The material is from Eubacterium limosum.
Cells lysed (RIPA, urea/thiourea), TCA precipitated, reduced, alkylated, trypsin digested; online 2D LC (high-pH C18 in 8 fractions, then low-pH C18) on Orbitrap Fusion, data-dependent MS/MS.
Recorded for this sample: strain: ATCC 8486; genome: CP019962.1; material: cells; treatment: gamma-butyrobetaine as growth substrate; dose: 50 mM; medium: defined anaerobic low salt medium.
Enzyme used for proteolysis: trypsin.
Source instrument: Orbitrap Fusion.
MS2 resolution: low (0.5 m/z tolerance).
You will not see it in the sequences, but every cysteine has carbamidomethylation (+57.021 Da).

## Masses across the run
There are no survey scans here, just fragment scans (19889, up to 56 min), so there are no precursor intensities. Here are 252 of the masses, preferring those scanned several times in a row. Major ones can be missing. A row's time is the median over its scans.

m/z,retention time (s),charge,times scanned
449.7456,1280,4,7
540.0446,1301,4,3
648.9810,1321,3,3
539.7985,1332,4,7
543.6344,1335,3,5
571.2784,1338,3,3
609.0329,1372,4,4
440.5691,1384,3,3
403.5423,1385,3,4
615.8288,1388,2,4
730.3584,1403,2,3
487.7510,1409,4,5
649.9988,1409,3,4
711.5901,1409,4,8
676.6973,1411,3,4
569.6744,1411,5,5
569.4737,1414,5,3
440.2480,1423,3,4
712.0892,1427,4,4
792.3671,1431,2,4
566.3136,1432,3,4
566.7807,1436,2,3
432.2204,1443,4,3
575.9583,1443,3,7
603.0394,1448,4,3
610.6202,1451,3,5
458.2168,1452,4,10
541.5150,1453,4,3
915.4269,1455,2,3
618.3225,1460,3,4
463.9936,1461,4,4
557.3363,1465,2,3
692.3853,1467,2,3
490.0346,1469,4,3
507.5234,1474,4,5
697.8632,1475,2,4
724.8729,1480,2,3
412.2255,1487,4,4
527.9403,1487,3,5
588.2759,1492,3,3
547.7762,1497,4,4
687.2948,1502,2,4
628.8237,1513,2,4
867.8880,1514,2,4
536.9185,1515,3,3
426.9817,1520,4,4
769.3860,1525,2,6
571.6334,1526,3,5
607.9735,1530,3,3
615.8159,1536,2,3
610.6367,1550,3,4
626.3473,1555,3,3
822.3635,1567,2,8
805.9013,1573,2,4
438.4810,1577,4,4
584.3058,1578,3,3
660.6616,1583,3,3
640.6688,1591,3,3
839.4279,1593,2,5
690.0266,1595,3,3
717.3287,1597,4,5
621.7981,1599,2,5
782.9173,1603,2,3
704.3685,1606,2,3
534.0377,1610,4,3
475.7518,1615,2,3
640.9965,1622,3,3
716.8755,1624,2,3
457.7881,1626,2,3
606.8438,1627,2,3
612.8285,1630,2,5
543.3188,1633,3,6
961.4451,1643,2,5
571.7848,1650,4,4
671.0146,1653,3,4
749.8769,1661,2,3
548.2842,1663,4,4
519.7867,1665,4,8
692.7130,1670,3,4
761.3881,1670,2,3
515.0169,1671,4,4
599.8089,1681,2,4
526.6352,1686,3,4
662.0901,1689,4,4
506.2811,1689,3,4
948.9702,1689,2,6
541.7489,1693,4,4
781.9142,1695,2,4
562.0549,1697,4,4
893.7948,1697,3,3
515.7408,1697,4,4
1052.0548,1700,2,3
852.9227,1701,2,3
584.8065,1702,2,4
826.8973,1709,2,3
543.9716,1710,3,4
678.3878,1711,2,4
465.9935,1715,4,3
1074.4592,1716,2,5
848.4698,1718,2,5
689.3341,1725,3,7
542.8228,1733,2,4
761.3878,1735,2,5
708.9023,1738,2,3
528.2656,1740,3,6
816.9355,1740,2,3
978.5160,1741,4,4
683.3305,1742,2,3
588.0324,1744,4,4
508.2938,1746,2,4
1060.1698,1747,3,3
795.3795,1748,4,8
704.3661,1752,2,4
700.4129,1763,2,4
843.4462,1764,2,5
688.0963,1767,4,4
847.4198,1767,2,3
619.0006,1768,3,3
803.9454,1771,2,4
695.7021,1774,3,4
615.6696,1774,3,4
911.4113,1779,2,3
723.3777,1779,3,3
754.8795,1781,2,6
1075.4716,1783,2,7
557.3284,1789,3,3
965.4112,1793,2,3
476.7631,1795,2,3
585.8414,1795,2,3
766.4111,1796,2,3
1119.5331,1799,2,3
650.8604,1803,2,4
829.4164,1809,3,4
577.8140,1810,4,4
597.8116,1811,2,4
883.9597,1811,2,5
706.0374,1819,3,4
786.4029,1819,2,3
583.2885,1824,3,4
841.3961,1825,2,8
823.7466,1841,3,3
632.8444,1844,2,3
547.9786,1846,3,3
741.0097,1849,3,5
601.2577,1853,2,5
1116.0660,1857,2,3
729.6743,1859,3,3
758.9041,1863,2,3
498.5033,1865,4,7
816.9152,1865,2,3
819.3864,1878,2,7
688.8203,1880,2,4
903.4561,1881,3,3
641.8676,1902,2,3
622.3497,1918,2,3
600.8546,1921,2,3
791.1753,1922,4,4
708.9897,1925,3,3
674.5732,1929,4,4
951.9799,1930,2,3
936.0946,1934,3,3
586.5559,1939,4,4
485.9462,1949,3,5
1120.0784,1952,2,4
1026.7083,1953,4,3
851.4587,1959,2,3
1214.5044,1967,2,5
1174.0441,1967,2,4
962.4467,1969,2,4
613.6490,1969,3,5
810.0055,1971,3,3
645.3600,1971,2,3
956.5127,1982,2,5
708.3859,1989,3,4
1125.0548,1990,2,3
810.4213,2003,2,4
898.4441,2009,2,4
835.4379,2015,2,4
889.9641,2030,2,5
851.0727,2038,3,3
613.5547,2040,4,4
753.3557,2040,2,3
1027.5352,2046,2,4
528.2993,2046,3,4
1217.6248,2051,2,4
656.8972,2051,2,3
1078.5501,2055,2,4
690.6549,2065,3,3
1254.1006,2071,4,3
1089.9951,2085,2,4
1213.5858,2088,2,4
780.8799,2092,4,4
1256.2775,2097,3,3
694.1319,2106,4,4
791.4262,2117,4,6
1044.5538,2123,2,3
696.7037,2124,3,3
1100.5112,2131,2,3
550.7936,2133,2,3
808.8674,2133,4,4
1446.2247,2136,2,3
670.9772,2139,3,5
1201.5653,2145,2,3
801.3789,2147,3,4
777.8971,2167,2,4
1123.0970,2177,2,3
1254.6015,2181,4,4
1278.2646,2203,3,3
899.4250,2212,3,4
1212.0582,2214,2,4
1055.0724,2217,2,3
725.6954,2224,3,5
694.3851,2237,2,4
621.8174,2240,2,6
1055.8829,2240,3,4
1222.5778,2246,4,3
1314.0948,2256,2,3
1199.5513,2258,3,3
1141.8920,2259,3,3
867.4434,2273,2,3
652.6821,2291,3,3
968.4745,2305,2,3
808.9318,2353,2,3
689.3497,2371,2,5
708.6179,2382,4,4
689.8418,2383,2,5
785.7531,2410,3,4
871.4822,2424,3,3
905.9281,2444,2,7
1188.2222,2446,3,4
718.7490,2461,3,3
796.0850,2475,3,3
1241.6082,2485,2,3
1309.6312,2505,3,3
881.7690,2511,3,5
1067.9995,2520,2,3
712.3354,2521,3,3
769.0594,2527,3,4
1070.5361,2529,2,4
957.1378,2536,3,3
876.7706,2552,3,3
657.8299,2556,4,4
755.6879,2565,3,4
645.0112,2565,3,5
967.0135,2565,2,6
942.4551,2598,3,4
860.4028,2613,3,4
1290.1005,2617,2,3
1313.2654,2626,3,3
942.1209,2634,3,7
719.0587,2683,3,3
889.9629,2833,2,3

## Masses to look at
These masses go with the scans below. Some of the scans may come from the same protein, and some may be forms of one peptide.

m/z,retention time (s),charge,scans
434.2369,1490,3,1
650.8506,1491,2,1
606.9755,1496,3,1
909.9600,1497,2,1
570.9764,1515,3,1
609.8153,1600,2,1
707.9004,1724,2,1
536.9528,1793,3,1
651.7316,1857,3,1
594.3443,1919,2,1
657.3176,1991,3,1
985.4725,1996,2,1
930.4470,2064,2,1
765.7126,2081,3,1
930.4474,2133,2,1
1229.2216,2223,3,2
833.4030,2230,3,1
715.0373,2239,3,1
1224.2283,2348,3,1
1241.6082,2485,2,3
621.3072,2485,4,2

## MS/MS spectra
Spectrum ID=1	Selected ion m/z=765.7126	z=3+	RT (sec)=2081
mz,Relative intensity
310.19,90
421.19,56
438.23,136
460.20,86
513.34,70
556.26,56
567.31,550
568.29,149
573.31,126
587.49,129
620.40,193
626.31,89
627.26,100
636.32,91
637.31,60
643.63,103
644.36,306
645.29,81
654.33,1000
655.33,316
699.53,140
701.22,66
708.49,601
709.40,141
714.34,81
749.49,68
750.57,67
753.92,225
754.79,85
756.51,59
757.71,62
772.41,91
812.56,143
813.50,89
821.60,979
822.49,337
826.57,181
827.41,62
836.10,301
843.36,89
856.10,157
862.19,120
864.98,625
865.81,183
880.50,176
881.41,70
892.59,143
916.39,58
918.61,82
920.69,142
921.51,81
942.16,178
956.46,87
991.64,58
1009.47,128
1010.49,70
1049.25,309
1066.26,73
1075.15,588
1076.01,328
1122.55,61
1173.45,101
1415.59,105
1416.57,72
Ranked matches:
* QMAELAGSQQELELLSEQYK (confidence 99%)
Ion assignments: 310.19 (y2) | 438.23 (y3) | 567.31 (y4) | 654.33 (y5) | 880.50 (y7) | 1009.47 (y8) | 1122.55 (y9) | 826.57 (y14^2) | 862.19 (y15^2) | 918.61 (y16^2) | 460.20 (b4) | 573.31 (b5) | 644.36 (b6) | 701.22 (b7) | 916.39 (b9) | 1173.45 (b11) | 587.49 (b11^2) | 643.63 (b12^2) | 1415.59 (b13) | 708.49 (b13^2) | 821.60 (b15^2) | 864.98 (b16^2) | 1075.15 (b19^2) | 421.19 (y3-NH3) | 636.32 (y5-H2O) | 749.49 (y6-H2O) | 991.64 (y8-H2O) | 556.26 (b5-NH3) | 627.26 (b6-NH3) | 699.53 (b13-H2O^2) | 812.56 (b15-H2O^2) | 856.10 (b16-H2O^2) | 920.69 (b17-H2O^2) | 1066.26 (b19-H2O^2) | 626.31 (y10^2 or b6-H2O) | 568.29 (y4 isotope) | 645.29 (b6 isotope) | 655.33 (y5 isotope) | 881.41 (y7 isotope) | 1010.49 (y8 isotope) | 1416.57 (b13 isotope)

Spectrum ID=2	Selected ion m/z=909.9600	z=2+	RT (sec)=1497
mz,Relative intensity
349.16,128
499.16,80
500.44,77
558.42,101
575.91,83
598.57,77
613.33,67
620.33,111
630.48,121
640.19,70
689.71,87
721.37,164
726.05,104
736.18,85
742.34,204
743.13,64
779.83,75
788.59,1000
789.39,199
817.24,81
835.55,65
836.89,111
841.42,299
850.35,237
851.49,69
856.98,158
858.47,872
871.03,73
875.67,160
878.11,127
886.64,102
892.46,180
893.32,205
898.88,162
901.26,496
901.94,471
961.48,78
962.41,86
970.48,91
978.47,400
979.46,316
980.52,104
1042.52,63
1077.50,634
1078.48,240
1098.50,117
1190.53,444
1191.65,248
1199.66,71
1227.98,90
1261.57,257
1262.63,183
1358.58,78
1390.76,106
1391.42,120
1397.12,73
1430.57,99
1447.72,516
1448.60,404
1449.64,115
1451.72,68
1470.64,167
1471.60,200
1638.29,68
Ranked matches:
* NEKGEALVQETSAISDK (confidence 99%)
Ion assignments: 349.16 (y3) | 620.33 (y6) | 721.37 (y7) | 850.35 (y8) | 978.47 (y9) | 1077.50 (y10) | 1190.53 (y11) | 1261.57 (y12) | 1390.76 (y13) | 1447.72 (y14) | 788.59 (y15^2) | 558.42 (b5) | 742.34 (b7) | 841.42 (b8) | 1098.50 (b10) | 1199.66 (b11) | 1470.64 (b14) | 836.89 (b16^2) | 961.48 (y9-NH3) | 1430.57 (y14-NH3) | 901.26 (precursor-H2O^2) | 901.94 (precursor-NH3^2) | 851.49 (y8 isotope) | 979.46 (y9 isotope) | 1078.48 (y10 isotope) | 1191.65 (y11 isotope) | 1262.63 (y12 isotope) | 1448.60 (y14 isotope)

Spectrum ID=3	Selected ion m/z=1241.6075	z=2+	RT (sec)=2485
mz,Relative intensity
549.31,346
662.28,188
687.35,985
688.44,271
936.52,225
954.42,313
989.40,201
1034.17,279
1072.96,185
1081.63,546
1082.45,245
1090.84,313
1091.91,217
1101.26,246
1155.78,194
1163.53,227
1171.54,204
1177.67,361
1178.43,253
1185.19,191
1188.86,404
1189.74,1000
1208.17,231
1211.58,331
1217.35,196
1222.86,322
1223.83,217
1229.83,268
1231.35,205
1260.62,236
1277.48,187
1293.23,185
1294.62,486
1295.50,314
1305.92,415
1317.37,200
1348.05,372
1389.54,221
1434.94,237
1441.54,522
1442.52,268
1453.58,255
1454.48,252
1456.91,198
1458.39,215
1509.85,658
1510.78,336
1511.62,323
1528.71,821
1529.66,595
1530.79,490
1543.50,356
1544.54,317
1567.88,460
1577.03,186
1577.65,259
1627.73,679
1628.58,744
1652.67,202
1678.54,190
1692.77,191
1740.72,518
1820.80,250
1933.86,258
Ranked matches:
* TAEGQAALIVSFMEDDAALSDSIK (confidence 99%)
Ion assignments: 549.31 (y5) | 662.28 (y6) | 1163.53 (y11) | 1294.62 (y12) | 1441.54 (y13) | 1528.71 (y14) | 1627.73 (y15) | 1740.72 (y16) | 1155.78 (y22^2) | 954.42 (b10) | 1820.80 (b18) | 1933.86 (b19) | 1277.48 (y12-NH3) | 936.52 (b10-H2O) | 1171.54 (b12-NH3) | 1295.50 (y12 isotope) | 1442.52 (y13 isotope) | 1529.66 (y14 isotope) | 1628.58 (y15 isotope)

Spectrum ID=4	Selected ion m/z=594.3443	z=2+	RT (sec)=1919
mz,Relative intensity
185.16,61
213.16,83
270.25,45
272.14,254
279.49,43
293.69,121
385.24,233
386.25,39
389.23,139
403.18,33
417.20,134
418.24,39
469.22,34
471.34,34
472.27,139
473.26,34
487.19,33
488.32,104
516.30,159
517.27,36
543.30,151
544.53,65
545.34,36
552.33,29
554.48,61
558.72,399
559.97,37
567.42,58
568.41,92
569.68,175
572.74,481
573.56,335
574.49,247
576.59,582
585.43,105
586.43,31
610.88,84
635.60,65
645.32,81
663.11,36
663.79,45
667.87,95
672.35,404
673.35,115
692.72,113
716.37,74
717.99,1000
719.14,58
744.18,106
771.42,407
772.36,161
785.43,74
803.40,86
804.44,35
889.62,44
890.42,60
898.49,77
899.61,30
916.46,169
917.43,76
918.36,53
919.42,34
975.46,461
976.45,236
Ranked matches:
* VLGFVEASLPR (confidence 99%)
Ion assignments: 272.14 (y2) | 385.24 (y3) | 472.27 (y4) | 543.30 (y5) | 672.35 (y6) | 771.42 (y7) | 975.46 (y9) | 213.16 (b2) | 270.25 (b3) | 417.20 (b4) | 516.30 (b5) | 645.32 (b6) | 716.37 (b7) | 803.40 (b8) | 916.46 (b9) | 785.43 (b8-H2O) | 898.49 (b9-H2O) | 185.16 (a2) | 389.23 (a4) | 488.32 (y9^2 or a5) | 585.43 (precursor-H2O^2) | 418.24 (b4 isotope) | 473.26 (y4 isotope) | 517.27 (b5 isotope) | 673.35 (y6 isotope) | 772.36 (y7 isotope) | 804.44 (b8 isotope) | 899.61 (b9-H2O isotope) | 917.43 (b9 isotope) | 976.45 (y9 isotope)

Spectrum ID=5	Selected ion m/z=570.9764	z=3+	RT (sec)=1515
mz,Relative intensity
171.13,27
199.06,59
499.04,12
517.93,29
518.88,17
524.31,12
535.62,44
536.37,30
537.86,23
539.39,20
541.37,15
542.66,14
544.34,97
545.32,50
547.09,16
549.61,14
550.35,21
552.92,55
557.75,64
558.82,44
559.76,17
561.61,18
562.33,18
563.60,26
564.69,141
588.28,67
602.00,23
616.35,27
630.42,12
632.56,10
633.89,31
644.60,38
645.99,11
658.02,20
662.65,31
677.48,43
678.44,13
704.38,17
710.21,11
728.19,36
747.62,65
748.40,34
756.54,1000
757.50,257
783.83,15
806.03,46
Ranked matches:
* VVGTSGSLTGYAGGIDKK at M+1 (confidence 90%)
Ion assignments: 633.89 (y13^2) | 677.48 (y14^2) | 728.19 (y15^2) | 756.54 (y16^2) | 806.03 (y17^2) | 199.06 (b2) | 588.28 (b7) | 171.13 (a2) | 564.69 (precursor-H2O^3)

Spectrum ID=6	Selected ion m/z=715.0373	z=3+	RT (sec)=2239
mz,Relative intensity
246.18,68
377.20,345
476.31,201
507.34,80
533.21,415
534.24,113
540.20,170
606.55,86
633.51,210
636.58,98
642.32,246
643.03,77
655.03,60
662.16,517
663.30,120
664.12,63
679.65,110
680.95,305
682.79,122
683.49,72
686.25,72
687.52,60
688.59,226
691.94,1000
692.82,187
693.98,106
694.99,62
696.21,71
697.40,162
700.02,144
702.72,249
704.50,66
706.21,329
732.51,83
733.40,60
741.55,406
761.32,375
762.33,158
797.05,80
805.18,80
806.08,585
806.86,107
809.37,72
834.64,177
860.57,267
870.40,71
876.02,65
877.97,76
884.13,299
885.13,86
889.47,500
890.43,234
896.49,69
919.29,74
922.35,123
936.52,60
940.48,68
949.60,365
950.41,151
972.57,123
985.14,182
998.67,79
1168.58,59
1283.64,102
Ranked matches:
* TVAFAQAIHDGTAVVEGVMAR (confidence 99%)
Ion assignments: 246.18 (y2) | 377.20 (y3) | 476.31 (y4) | 533.21 (y5) | 662.16 (y6) | 761.32 (y7) | 860.57 (y8) | 936.52 (y18^2) | 1283.64 (b13) | 642.32 (b13^2) | 691.94 (b14^2) | 741.55 (b15^2) | 806.08 (b16^2) | 834.64 (b17^2) | 884.13 (b18^2) | 949.60 (b19^2) | 985.14 (b20^2) | 922.35 (b9-NH3) | 633.51 (b13-H2O^2) | 682.79 (b14-H2O^2) | 732.51 (b15-H2O^2) | 797.05 (b16-H2O^2) | 940.48 (b19-H2O^2) | 534.24 (y5 isotope) | 663.30 (y6 isotope) | 762.33 (y7 isotope)

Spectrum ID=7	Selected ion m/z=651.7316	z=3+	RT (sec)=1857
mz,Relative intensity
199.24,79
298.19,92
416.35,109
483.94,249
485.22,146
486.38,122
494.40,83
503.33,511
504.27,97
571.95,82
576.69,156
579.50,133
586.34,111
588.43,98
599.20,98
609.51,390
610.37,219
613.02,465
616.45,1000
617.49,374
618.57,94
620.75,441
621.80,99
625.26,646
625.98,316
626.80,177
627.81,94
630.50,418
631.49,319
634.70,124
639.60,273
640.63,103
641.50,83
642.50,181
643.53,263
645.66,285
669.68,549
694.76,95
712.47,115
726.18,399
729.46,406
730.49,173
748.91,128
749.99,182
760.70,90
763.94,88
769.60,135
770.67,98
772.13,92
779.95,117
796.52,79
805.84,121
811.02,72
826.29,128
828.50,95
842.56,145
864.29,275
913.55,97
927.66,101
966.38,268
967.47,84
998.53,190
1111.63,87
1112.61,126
Ranked matches:
* LIALKEDKEALLLSLQR (confidence 99%)
Ion assignments: 416.35 (y3) | 503.33 (y4) | 616.45 (y5) | 729.46 (y6) | 842.56 (y7) | 913.55 (y8) | 586.34 (y10^2) | 643.53 (y11^2) | 772.13 (y13^2) | 828.50 (y14^2) | 864.29 (y15^2) | 298.19 (b3) | 1111.63 (b10) | 613.02 (b11^2) | 669.68 (b12^2) | 726.18 (b13^2) | 769.60 (b14^2) | 826.29 (b15^2) | 485.22 (y4-H2O) | 712.47 (y6-NH3) | 760.70 (b14-H2O^2) | 199.24 (a2) | 504.27 (y4 isotope) | 617.49 (y5 isotope) | 730.49 (y6 isotope)

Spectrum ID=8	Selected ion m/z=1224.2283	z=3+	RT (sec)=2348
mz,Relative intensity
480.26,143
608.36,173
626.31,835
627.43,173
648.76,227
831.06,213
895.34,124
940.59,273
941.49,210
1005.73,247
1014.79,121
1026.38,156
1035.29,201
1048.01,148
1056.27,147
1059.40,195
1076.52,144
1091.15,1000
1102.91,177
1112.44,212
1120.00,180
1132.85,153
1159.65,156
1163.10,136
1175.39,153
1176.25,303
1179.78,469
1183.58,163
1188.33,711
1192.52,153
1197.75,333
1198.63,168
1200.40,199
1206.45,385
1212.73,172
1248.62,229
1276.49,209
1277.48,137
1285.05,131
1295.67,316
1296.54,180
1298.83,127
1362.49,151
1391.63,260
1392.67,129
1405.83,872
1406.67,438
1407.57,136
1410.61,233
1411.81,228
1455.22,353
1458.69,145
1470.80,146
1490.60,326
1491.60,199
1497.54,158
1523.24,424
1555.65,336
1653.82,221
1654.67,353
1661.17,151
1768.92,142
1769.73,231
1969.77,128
Ranked matches:
* MESVEN[+0.9840]AVSQVTDVYDLEYSDPEEGEQPPTALK (confidence 70%)
* MESVENAVSQ[+0.9840]VTDVYDLEYSDPEEGEQPPTALK (confidence 15%)
Localization is not certain.
Ion assignments (best match): 626.31 (y6) | 940.59 (y9) | 1295.67 (y12) | 1410.61 (y13) | 1497.54 (y14) | 831.06 (y15^2) | 895.34 (y16^2) | 1091.15 (y19^2) | 1197.75 (y21^2) | 1362.49 (y24^2) | 1405.83 (y25^2) | 1455.22 (y26^2) | 1076.52 (b10) | 1175.39 (b11) | 1276.49 (b12) | 1391.63 (b13) | 1653.82 (b15) | 1768.92 (b16) | 1188.33 (b21^2) | 1523.24 (b27^2) | 608.36 (y6-H2O) | 1059.40 (b10-NH3) | 1179.78 (b21-H2O^2) | 1248.62 (y22^2 or a12) | 1490.60 (b14 or y27^2) | 627.43 (y6 isotope) | 1277.48 (b12 isotope) | 1296.54 (y12 isotope) | 1392.67 (b13 isotope) | 1411.81 (y13 isotope)

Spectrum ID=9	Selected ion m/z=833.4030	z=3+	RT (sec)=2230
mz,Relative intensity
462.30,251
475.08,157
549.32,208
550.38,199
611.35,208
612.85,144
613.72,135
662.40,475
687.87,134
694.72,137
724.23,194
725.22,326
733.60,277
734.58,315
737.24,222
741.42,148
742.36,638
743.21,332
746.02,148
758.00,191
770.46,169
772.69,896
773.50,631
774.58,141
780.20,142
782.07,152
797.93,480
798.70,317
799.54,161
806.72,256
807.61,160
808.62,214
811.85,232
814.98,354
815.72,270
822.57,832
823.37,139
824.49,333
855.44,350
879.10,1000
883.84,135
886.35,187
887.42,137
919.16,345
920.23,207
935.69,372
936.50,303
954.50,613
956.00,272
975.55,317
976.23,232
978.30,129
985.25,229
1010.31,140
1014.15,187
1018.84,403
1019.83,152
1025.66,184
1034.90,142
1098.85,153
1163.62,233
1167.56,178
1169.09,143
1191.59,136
Against scan 3, the neutral mass is about 15.99 Da heavier. Shared peaks include that scan's b10, y5 and y6.
Ranked matches:
* TAEGQAALIVSFM[+15.9949]EDDAALSDSIK (confidence 99%)
Ion assignments: 462.30 (y4) | 549.32 (y5) | 662.40 (y6) | 772.69 (y14^2) | 822.57 (y15^2) | 879.10 (y16^2) | 935.69 (y17^2) | 742.36 (b8) | 855.44 (b9) | 954.50 (b10) | 883.84 (b17^2) | 919.16 (b18^2) | 975.55 (b19^2) | 1018.84 (b20^2) | 1167.56 (b23-H2O^2) | 1163.62 (y11 or y22^2) | 743.21 (b8 isotope)

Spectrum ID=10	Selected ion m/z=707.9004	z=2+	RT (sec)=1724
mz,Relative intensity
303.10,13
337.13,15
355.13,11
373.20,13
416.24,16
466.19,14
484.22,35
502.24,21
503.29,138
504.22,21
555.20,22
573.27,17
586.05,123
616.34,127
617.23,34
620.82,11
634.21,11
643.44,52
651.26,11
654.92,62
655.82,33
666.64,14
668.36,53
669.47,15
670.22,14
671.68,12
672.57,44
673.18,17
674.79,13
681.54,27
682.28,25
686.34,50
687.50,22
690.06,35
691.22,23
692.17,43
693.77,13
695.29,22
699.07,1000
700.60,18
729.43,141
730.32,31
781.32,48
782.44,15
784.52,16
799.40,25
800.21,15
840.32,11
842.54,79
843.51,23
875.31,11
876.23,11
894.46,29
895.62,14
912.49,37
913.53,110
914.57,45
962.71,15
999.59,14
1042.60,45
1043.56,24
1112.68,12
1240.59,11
Relative to scan 7, the neutral mass is about 538.39 Da lighter. The peaks in common include scan 7's y4, y5, y6, y7, y8, y10^2 and y11^2.
Ranked matches:
* EDKEALLLSLQR (confidence 99%)
Ion assignments: 503.29 (y4) | 616.34 (y5) | 729.43 (y6) | 842.54 (y7) | 913.53 (y8) | 1042.60 (y9) | 586.05 (y10^2) | 643.44 (y11^2) | 502.24 (b4) | 686.34 (b6) | 799.40 (b7) | 912.49 (b8) | 484.22 (b4-H2O) | 555.20 (b5-H2O) | 668.36 (b6-H2O) | 781.32 (b7-H2O) | 894.46 (b8-H2O) | 699.07 (precursor-H2O^2) | 504.22 (y4 isotope) | 617.23 (y5 isotope) | 669.47 (b6-H2O isotope) | 687.50 (b6 isotope) | 730.32 (y6 isotope) | 800.21 (b7 isotope) | 843.51 (y7 isotope) | 914.57 (y8 isotope) | 1043.56 (y9 isotope)

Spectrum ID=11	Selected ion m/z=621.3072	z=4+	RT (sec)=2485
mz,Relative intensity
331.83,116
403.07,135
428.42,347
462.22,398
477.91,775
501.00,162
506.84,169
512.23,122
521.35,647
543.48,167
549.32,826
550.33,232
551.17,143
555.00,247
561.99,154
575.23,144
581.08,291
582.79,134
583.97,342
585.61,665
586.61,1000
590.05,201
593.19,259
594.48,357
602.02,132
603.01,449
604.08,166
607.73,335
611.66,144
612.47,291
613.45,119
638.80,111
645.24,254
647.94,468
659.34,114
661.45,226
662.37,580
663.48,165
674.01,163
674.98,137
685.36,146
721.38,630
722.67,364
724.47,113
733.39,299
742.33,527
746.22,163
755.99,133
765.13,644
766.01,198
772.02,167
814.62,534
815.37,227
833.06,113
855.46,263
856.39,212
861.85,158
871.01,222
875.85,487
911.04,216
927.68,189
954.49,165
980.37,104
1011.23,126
The same neutral mass as scan 3, in a different charge state and at about the same time. Shared peaks include that scan's b10, y5 and y6.
Ranked matches:
* TAEGQAALIVSFMEDDAALSDSIK (confidence 90%)
Ion assignments: 462.22 (y4) | 549.32 (y5) | 662.37 (y6) | 331.83 (y6^2) | 733.39 (y7) | 647.94 (y12^2) | 721.38 (y13^2) | 765.13 (y14^2) | 814.62 (y15^2) | 871.01 (y16^2) | 927.68 (y17^2) | 742.33 (b8) | 855.46 (b9) | 954.49 (b10) | 875.85 (b17^2) | 911.04 (b18^2) | 1011.23 (b20^2) | 550.33 (y5 isotope) | 663.48 (y6 isotope)

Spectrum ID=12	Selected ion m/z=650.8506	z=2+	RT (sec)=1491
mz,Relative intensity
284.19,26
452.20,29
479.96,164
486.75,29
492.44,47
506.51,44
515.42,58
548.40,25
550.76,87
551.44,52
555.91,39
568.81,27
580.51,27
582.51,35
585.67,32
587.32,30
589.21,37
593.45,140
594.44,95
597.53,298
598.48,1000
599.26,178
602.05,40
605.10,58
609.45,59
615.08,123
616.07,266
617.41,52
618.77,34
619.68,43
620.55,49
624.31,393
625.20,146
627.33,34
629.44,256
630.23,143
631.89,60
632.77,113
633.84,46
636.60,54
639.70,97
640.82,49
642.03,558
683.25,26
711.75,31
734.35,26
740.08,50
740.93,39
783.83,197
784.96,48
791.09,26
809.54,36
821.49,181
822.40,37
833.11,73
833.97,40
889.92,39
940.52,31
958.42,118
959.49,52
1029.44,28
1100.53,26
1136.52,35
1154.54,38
Ranked matches:
* LSAAHSEIMTLK (confidence 99%)
Ion assignments: 605.10 (y5) | 734.35 (y6) | 821.49 (y7) | 958.42 (y8) | 1029.44 (y9) | 1100.53 (y10) | 550.76 (y10^2) | 1154.54 (b11) | 1136.52 (b11-H2O) | 452.20 (a5) | 479.96 (b5 or y8^2) | 642.03 (precursor-H2O^2) | 822.40 (y7 isotope) | 959.49 (y8 isotope)

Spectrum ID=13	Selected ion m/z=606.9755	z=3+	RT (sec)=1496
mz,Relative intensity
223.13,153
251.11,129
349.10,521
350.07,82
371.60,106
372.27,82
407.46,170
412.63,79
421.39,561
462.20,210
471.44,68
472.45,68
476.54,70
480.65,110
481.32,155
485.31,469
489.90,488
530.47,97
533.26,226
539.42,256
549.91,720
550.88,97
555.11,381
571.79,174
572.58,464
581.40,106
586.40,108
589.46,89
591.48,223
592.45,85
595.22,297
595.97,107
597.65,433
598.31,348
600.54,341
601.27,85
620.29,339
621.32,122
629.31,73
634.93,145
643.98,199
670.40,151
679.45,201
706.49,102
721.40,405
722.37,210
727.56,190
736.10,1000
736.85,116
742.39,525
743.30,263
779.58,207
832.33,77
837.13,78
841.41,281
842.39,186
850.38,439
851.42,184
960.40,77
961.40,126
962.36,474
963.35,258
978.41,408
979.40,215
The same neutral mass as scan 2, at another charge and at about the same time. Recurring here: that scan's b7, b8, b16^2, y3, y6, y7, y8 and y9.
Ranked matches:
* NEKGEALVQETSAISDK (confidence 99%)
Ion assignments: 349.10 (y3) | 462.20 (y4) | 533.26 (y5) | 620.29 (y6) | 721.40 (y7) | 850.38 (y8) | 978.41 (y9) | 489.90 (y9^2) | 539.42 (y10^2) | 595.97 (y11^2) | 629.31 (b6) | 742.39 (b7) | 371.60 (b7^2) | 841.41 (b8) | 421.39 (b8^2) | 485.31 (b9^2) | 549.91 (b10^2) | 600.54 (b11^2) | 643.98 (b12^2) | 679.45 (b13^2) | 736.10 (b14^2) | 837.13 (b16^2) | 832.33 (y8-H2O) | 960.40 (y9-H2O) | 961.40 (y9-NH3) | 591.48 (b11-H2O^2) | 634.93 (b12-H2O^2) | 670.40 (b13-H2O^2) | 779.58 (b15^2 or y15-H2O^2) | 350.07 (y3 isotope) | 621.32 (y6 isotope) | 722.37 (y7 isotope) | 743.30 (b7 isotope) | 842.39 (b8 isotope) | 851.42 (y8 isotope) | 979.40 (y9 isotope)

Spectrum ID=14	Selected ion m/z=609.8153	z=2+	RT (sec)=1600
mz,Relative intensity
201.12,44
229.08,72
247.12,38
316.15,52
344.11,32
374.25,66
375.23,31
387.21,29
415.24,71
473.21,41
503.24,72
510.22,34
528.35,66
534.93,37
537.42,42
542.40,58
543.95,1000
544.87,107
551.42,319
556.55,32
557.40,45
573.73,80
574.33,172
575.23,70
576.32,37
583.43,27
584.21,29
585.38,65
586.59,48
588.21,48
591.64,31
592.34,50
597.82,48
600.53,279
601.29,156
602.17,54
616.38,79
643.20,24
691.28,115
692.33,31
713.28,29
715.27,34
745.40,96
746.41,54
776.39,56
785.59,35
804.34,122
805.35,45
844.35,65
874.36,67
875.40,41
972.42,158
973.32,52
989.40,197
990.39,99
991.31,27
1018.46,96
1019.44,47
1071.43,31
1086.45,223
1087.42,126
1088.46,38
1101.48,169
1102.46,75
Ranked matches:
* SIDVIDNSKEV (confidence 99%)
Ion assignments: 247.12 (y2) | 691.28 (y6) | 804.34 (y7) | 1018.46 (y9) | 201.12 (b2) | 316.15 (b3) | 415.24 (b4) | 528.35 (b5) | 643.20 (b6) | 844.35 (b8) | 972.42 (b9) | 1101.48 (b10) | 551.42 (b10^2) | 229.08 (y2-H2O) | 510.22 (b5-H2O) | 387.21 (a4) | 600.53 (precursor-H2O^2) | 692.33 (y6 isotope) | 805.35 (y7 isotope) | 973.32 (b9 isotope) | 1019.44 (y9 isotope) | 1102.46 (b10 isotope)

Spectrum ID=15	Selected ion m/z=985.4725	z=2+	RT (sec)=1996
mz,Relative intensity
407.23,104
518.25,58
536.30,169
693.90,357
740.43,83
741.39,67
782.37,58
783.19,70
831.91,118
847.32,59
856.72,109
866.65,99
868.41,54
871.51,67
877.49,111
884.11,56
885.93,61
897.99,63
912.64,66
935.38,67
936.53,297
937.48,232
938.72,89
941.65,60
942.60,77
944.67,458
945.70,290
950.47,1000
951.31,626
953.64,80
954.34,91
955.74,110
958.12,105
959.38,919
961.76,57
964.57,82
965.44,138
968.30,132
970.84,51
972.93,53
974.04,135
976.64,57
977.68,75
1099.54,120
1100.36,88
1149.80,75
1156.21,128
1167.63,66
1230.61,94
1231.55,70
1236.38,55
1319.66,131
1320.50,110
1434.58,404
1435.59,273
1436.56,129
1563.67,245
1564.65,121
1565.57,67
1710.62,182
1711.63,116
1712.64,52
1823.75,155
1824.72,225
Ranked matches:
* SFFSDRPVYGYDEFIK (confidence 99%)
Ion assignments: 407.23 (y3) | 536.30 (y4) | 871.51 (y7) | 1230.61 (y10) | 693.90 (y11^2) | 868.41 (y14^2) | 740.43 (b6) | 936.53 (b8) | 1099.54 (b9) | 1319.66 (b11) | 1434.58 (b12) | 1563.67 (b13) | 782.37 (b13^2) | 1710.62 (b14) | 1823.75 (b15) | 912.64 (b15^2) | 518.25 (y4-H2O) | 976.64 (precursor-H2O^2) | 1100.36 (b9 isotope) | 1231.55 (y10 isotope) | 1320.50 (b11 isotope) | 1435.59 (b12 isotope) | 1564.65 (b13 isotope) | 1711.63 (b14 isotope)

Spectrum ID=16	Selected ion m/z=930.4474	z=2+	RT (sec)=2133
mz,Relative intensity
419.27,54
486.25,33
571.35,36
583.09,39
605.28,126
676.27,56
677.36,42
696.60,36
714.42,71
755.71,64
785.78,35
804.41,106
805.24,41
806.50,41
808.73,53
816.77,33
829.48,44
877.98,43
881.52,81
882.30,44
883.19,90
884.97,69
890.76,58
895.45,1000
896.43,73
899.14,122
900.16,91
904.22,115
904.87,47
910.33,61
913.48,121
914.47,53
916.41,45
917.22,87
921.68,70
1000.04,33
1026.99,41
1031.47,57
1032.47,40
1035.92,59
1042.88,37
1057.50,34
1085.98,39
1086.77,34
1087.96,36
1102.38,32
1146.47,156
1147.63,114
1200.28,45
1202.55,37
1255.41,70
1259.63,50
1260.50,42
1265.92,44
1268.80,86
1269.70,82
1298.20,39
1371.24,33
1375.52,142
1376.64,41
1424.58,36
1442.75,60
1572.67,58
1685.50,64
Ranked matches:
* N[+0.9840]EQIDLDVQQADAMLR (confidence 80%)
* NEQ[+0.9840]IDLDVQQADAMLR (confidence 10%)
Localization is not certain.
Ion assignments (best match): 419.27 (y3) | 605.28 (y5) | 676.27 (y6) | 804.41 (y7) | 1031.47 (y9) | 1146.47 (y10) | 1259.63 (y11) | 486.25 (b4) | 714.42 (b6) | 829.48 (b7) | 1255.41 (b11) | 1572.67 (b14) | 583.09 (b5-H2O) | 910.33 (b8-H2O) | 1424.58 (b13-NH3) | 805.24 (y7 isotope) | 1032.47 (y9 isotope) | 1147.63 (y10 isotope) | 1260.50 (y11 isotope)

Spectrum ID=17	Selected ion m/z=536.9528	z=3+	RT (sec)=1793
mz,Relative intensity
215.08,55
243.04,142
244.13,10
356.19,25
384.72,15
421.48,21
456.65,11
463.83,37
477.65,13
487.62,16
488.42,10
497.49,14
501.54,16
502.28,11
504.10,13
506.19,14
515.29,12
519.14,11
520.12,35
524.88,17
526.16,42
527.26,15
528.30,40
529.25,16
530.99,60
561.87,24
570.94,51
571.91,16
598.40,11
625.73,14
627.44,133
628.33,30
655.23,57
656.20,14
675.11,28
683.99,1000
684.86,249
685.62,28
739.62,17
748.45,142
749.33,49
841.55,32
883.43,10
Ranked matches:
* IELLEKDIESYEK (confidence 99%)
Ion assignments: 526.16 (y4) | 655.23 (y5) | 570.94 (y9^2) | 627.44 (y10^2) | 683.99 (y11^2) | 748.45 (y12^2) | 243.04 (b2) | 356.19 (b3) | 841.55 (b7) | 421.48 (b7^2) | 561.87 (y9-H2O^2) | 215.08 (a2) | 530.99 (precursor-H2O^3) | 527.26 (y4 isotope) | 656.20 (y5 isotope)

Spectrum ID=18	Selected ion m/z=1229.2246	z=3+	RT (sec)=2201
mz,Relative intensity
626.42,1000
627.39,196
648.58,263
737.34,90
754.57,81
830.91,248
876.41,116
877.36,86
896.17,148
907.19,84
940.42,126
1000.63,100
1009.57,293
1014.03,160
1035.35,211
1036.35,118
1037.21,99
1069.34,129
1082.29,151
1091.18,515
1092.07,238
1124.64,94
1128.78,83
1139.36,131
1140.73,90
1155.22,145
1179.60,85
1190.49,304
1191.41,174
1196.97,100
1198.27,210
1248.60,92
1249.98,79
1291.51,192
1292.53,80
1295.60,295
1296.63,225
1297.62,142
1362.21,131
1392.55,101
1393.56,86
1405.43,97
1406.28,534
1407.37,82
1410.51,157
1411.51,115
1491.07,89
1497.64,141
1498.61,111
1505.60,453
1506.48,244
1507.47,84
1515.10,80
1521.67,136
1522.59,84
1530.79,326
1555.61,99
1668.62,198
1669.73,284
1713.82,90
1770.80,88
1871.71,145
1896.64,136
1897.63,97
Ranked matches:
* M[+15.9949]ESVENAVSQVTDVYDLEYSDPEEGEQPPTALK (confidence 99%)
Ion assignments: 626.42 (y6) | 754.57 (y7) | 940.42 (y9) | 1069.34 (y10) | 1295.60 (y12) | 1410.51 (y13) | 1497.64 (y14) | 830.91 (y15^2) | 1009.57 (y18^2) | 1140.73 (y20^2) | 1248.60 (y22^2) | 1362.21 (y24^2) | 1405.43 (y25^2) | 1491.07 (y27^2) | 876.41 (b8) | 1190.49 (b11) | 1291.51 (b12) | 1505.60 (b14) | 1668.62 (b15) | 1896.64 (b17) | 1530.79 (b27^2) | 1713.82 (b31^2) | 737.34 (y7-NH3) | 1392.55 (y13-H2O) | 1521.67 (b27-H2O^2) | 1091.18 (y19^2 or b10) | 1198.27 (y21^2 or y11) | 627.39 (y6 isotope) | 1191.41 (b11 isotope) | 1292.53 (b12 isotope) | 1296.63 (y12 isotope) | 1393.56 (y13-H2O isotope) | 1411.51 (y13 isotope) | 1498.61 (y14 isotope) | 1506.48 (b14 isotope) | 1897.63 (b17 isotope)

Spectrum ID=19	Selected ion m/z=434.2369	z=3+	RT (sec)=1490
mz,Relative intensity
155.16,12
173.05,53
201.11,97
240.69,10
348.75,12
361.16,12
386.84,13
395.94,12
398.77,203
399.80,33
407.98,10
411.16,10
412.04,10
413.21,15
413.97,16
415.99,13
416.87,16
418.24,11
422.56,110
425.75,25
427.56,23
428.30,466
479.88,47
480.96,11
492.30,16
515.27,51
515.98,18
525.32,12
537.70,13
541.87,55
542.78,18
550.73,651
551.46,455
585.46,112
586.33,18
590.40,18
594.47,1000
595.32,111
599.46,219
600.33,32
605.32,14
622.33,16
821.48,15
Ranked matches:
* LSAAHSEIMTLK (confidence 99%)
Ion assignments: 479.88 (y8^2) | 515.27 (y9^2) | 550.73 (y10^2) | 594.47 (y11^2) | 201.11 (b2) | 541.87 (y10-H2O^2) | 585.46 (y11-H2O^2) | 173.05 (a2) | 428.30 (precursor-H2O^3)

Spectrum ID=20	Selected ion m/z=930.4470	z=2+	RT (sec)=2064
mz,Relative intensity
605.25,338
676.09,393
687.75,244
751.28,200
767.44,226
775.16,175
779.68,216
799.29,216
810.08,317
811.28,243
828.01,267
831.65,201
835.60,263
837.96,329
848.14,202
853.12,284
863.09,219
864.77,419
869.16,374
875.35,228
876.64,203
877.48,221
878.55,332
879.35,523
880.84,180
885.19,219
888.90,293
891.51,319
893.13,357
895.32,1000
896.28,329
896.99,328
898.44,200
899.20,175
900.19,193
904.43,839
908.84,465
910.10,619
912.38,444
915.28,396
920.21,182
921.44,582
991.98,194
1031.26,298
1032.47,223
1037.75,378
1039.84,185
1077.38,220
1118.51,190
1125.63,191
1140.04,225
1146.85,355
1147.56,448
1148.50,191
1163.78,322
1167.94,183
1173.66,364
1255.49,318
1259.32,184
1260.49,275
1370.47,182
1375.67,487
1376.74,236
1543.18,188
Ranked matches:
* NEQIDLDVQ[+0.9840]QADAMLR (confidence 45%)
* NEQIDLDVQQ[+0.9840]ADAMLR (confidence 30%)
Localization is not certain.
Ion assignments (best match): 605.25 (y5) | 676.09 (y6) | 1147.56 (y10) | 1260.49 (y11) | 1375.67 (y12) | 1255.49 (b11) | 1370.47 (b12) | 921.44 (precursor-H2O^2) | 1148.50 (y10 isotope) | 1376.74 (y12 isotope)

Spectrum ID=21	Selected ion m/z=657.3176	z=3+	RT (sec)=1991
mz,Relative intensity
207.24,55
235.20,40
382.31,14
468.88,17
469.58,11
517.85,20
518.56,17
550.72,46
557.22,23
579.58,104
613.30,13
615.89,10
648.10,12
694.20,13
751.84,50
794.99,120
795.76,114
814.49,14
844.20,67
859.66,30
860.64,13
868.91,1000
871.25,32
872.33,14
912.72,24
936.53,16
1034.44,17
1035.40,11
Same neutral mass as scan 15, at another charge and at about the same time. Shared peaks include scan 15's b8, b15^2, y7 and y14^2.
Ranked matches:
* SFFSDRPVYGYDEFIK (confidence 99%)
Ion assignments: 871.25 (y7) | 517.85 (y8^2) | 751.84 (y12^2) | 794.99 (y13^2) | 868.91 (y14^2) | 235.20 (b2) | 936.53 (b8) | 550.72 (b9^2) | 912.72 (b15^2) | 859.66 (y14-H2O^2) | 207.24 (a2) | 872.33 (y7 isotope)

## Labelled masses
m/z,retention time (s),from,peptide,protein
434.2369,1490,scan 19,LSAAHSEIMTLK,MFS transporter (A0AAC9QWU7)
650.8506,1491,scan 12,LSAAHSEIMTLK,MFS transporter (A0AAC9QWU7)
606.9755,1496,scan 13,NEKGEALVQETSAISDK,MFS transporter (A0AAC9QWU7)
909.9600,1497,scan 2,NEKGEALVQETSAISDK,MFS transporter (A0AAC9QWU7)
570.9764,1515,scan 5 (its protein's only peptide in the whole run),VVGTSGSLTGYAGGIDKK at M+1,Methylated-DNA--protein-cysteine methyltransferase (A0ABT5UN26) (rests on one peptide)
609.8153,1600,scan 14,SIDVIDNSKEV,MFS transporter (A0AAC9QWU7)
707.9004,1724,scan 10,EDKEALLLSLQR,MFS transporter (A0AAC9QWU7)
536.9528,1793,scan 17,IELLEKDIESYEK,MFS transporter (A0AAC9QWU7)
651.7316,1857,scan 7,LIALKEDKEALLLSLQR,MFS transporter (A0AAC9QWU7)
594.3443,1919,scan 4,VLGFVEASLPR,MFS transporter (A0AAC9QWU7)
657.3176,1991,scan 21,SFFSDRPVYGYDEFIK,MFS transporter (A0AAC9QWU7)
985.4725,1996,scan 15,SFFSDRPVYGYDEFIK,MFS transporter (A0AAC9QWU7)
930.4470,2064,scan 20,NEQIDLDVQ[+0.9840]QADAMLR (only a guess),"MFS transporter (A0AAC9QWU7), if the peptide is right"
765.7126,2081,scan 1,QMAELAGSQQELELLSEQYK,MFS transporter (A0AAC9QWU7)
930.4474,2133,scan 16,N[+0.9840]EQIDLDVQQADAMLR (site uncertain),MFS transporter (A0AAC9QWU7)
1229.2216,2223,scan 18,M[+15.9949]ESVENAVSQVTDVYDLEYSDPEEGEQPPTALK,MFS transporter (A0AAC9QWU7)
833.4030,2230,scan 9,TAEGQAALIVSFM[+15.9949]EDDAALSDSIK,MFS transporter (A0AAC9QWU7)
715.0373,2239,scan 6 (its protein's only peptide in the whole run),TVAFAQAIHDGTAVVEGVMAR,Molybdenum hydroxylase (A0AAC9QX86) (rests on one peptide)
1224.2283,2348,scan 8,MESVEN[+0.9840]AVSQVTDVYDLEYSDPEEGEQPPTALK (site uncertain),MFS transporter (A0AAC9QWU7)
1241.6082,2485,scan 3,TAEGQAALIVSFMEDDAALSDSIK,MFS transporter (A0AAC9QWU7)
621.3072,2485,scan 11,TAEGQAALIVSFMEDDAALSDSIK,MFS transporter (A0AAC9QWU7)

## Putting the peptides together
- Scans 1, 2, 3, 4, 7, 8, 9, 10, 11, 12, 13, 14, 15, 16, 17, 18, 19 and 21: 12 peptides of MFS transporter (B2M23_17645, A0AAC9QWU7). These scans cover residues 10-26, 45-60, 70-85, 87-115, 172-206, 222-254, 282-314 and 614-624 of its 624 residues. Scan 20 may belong here too.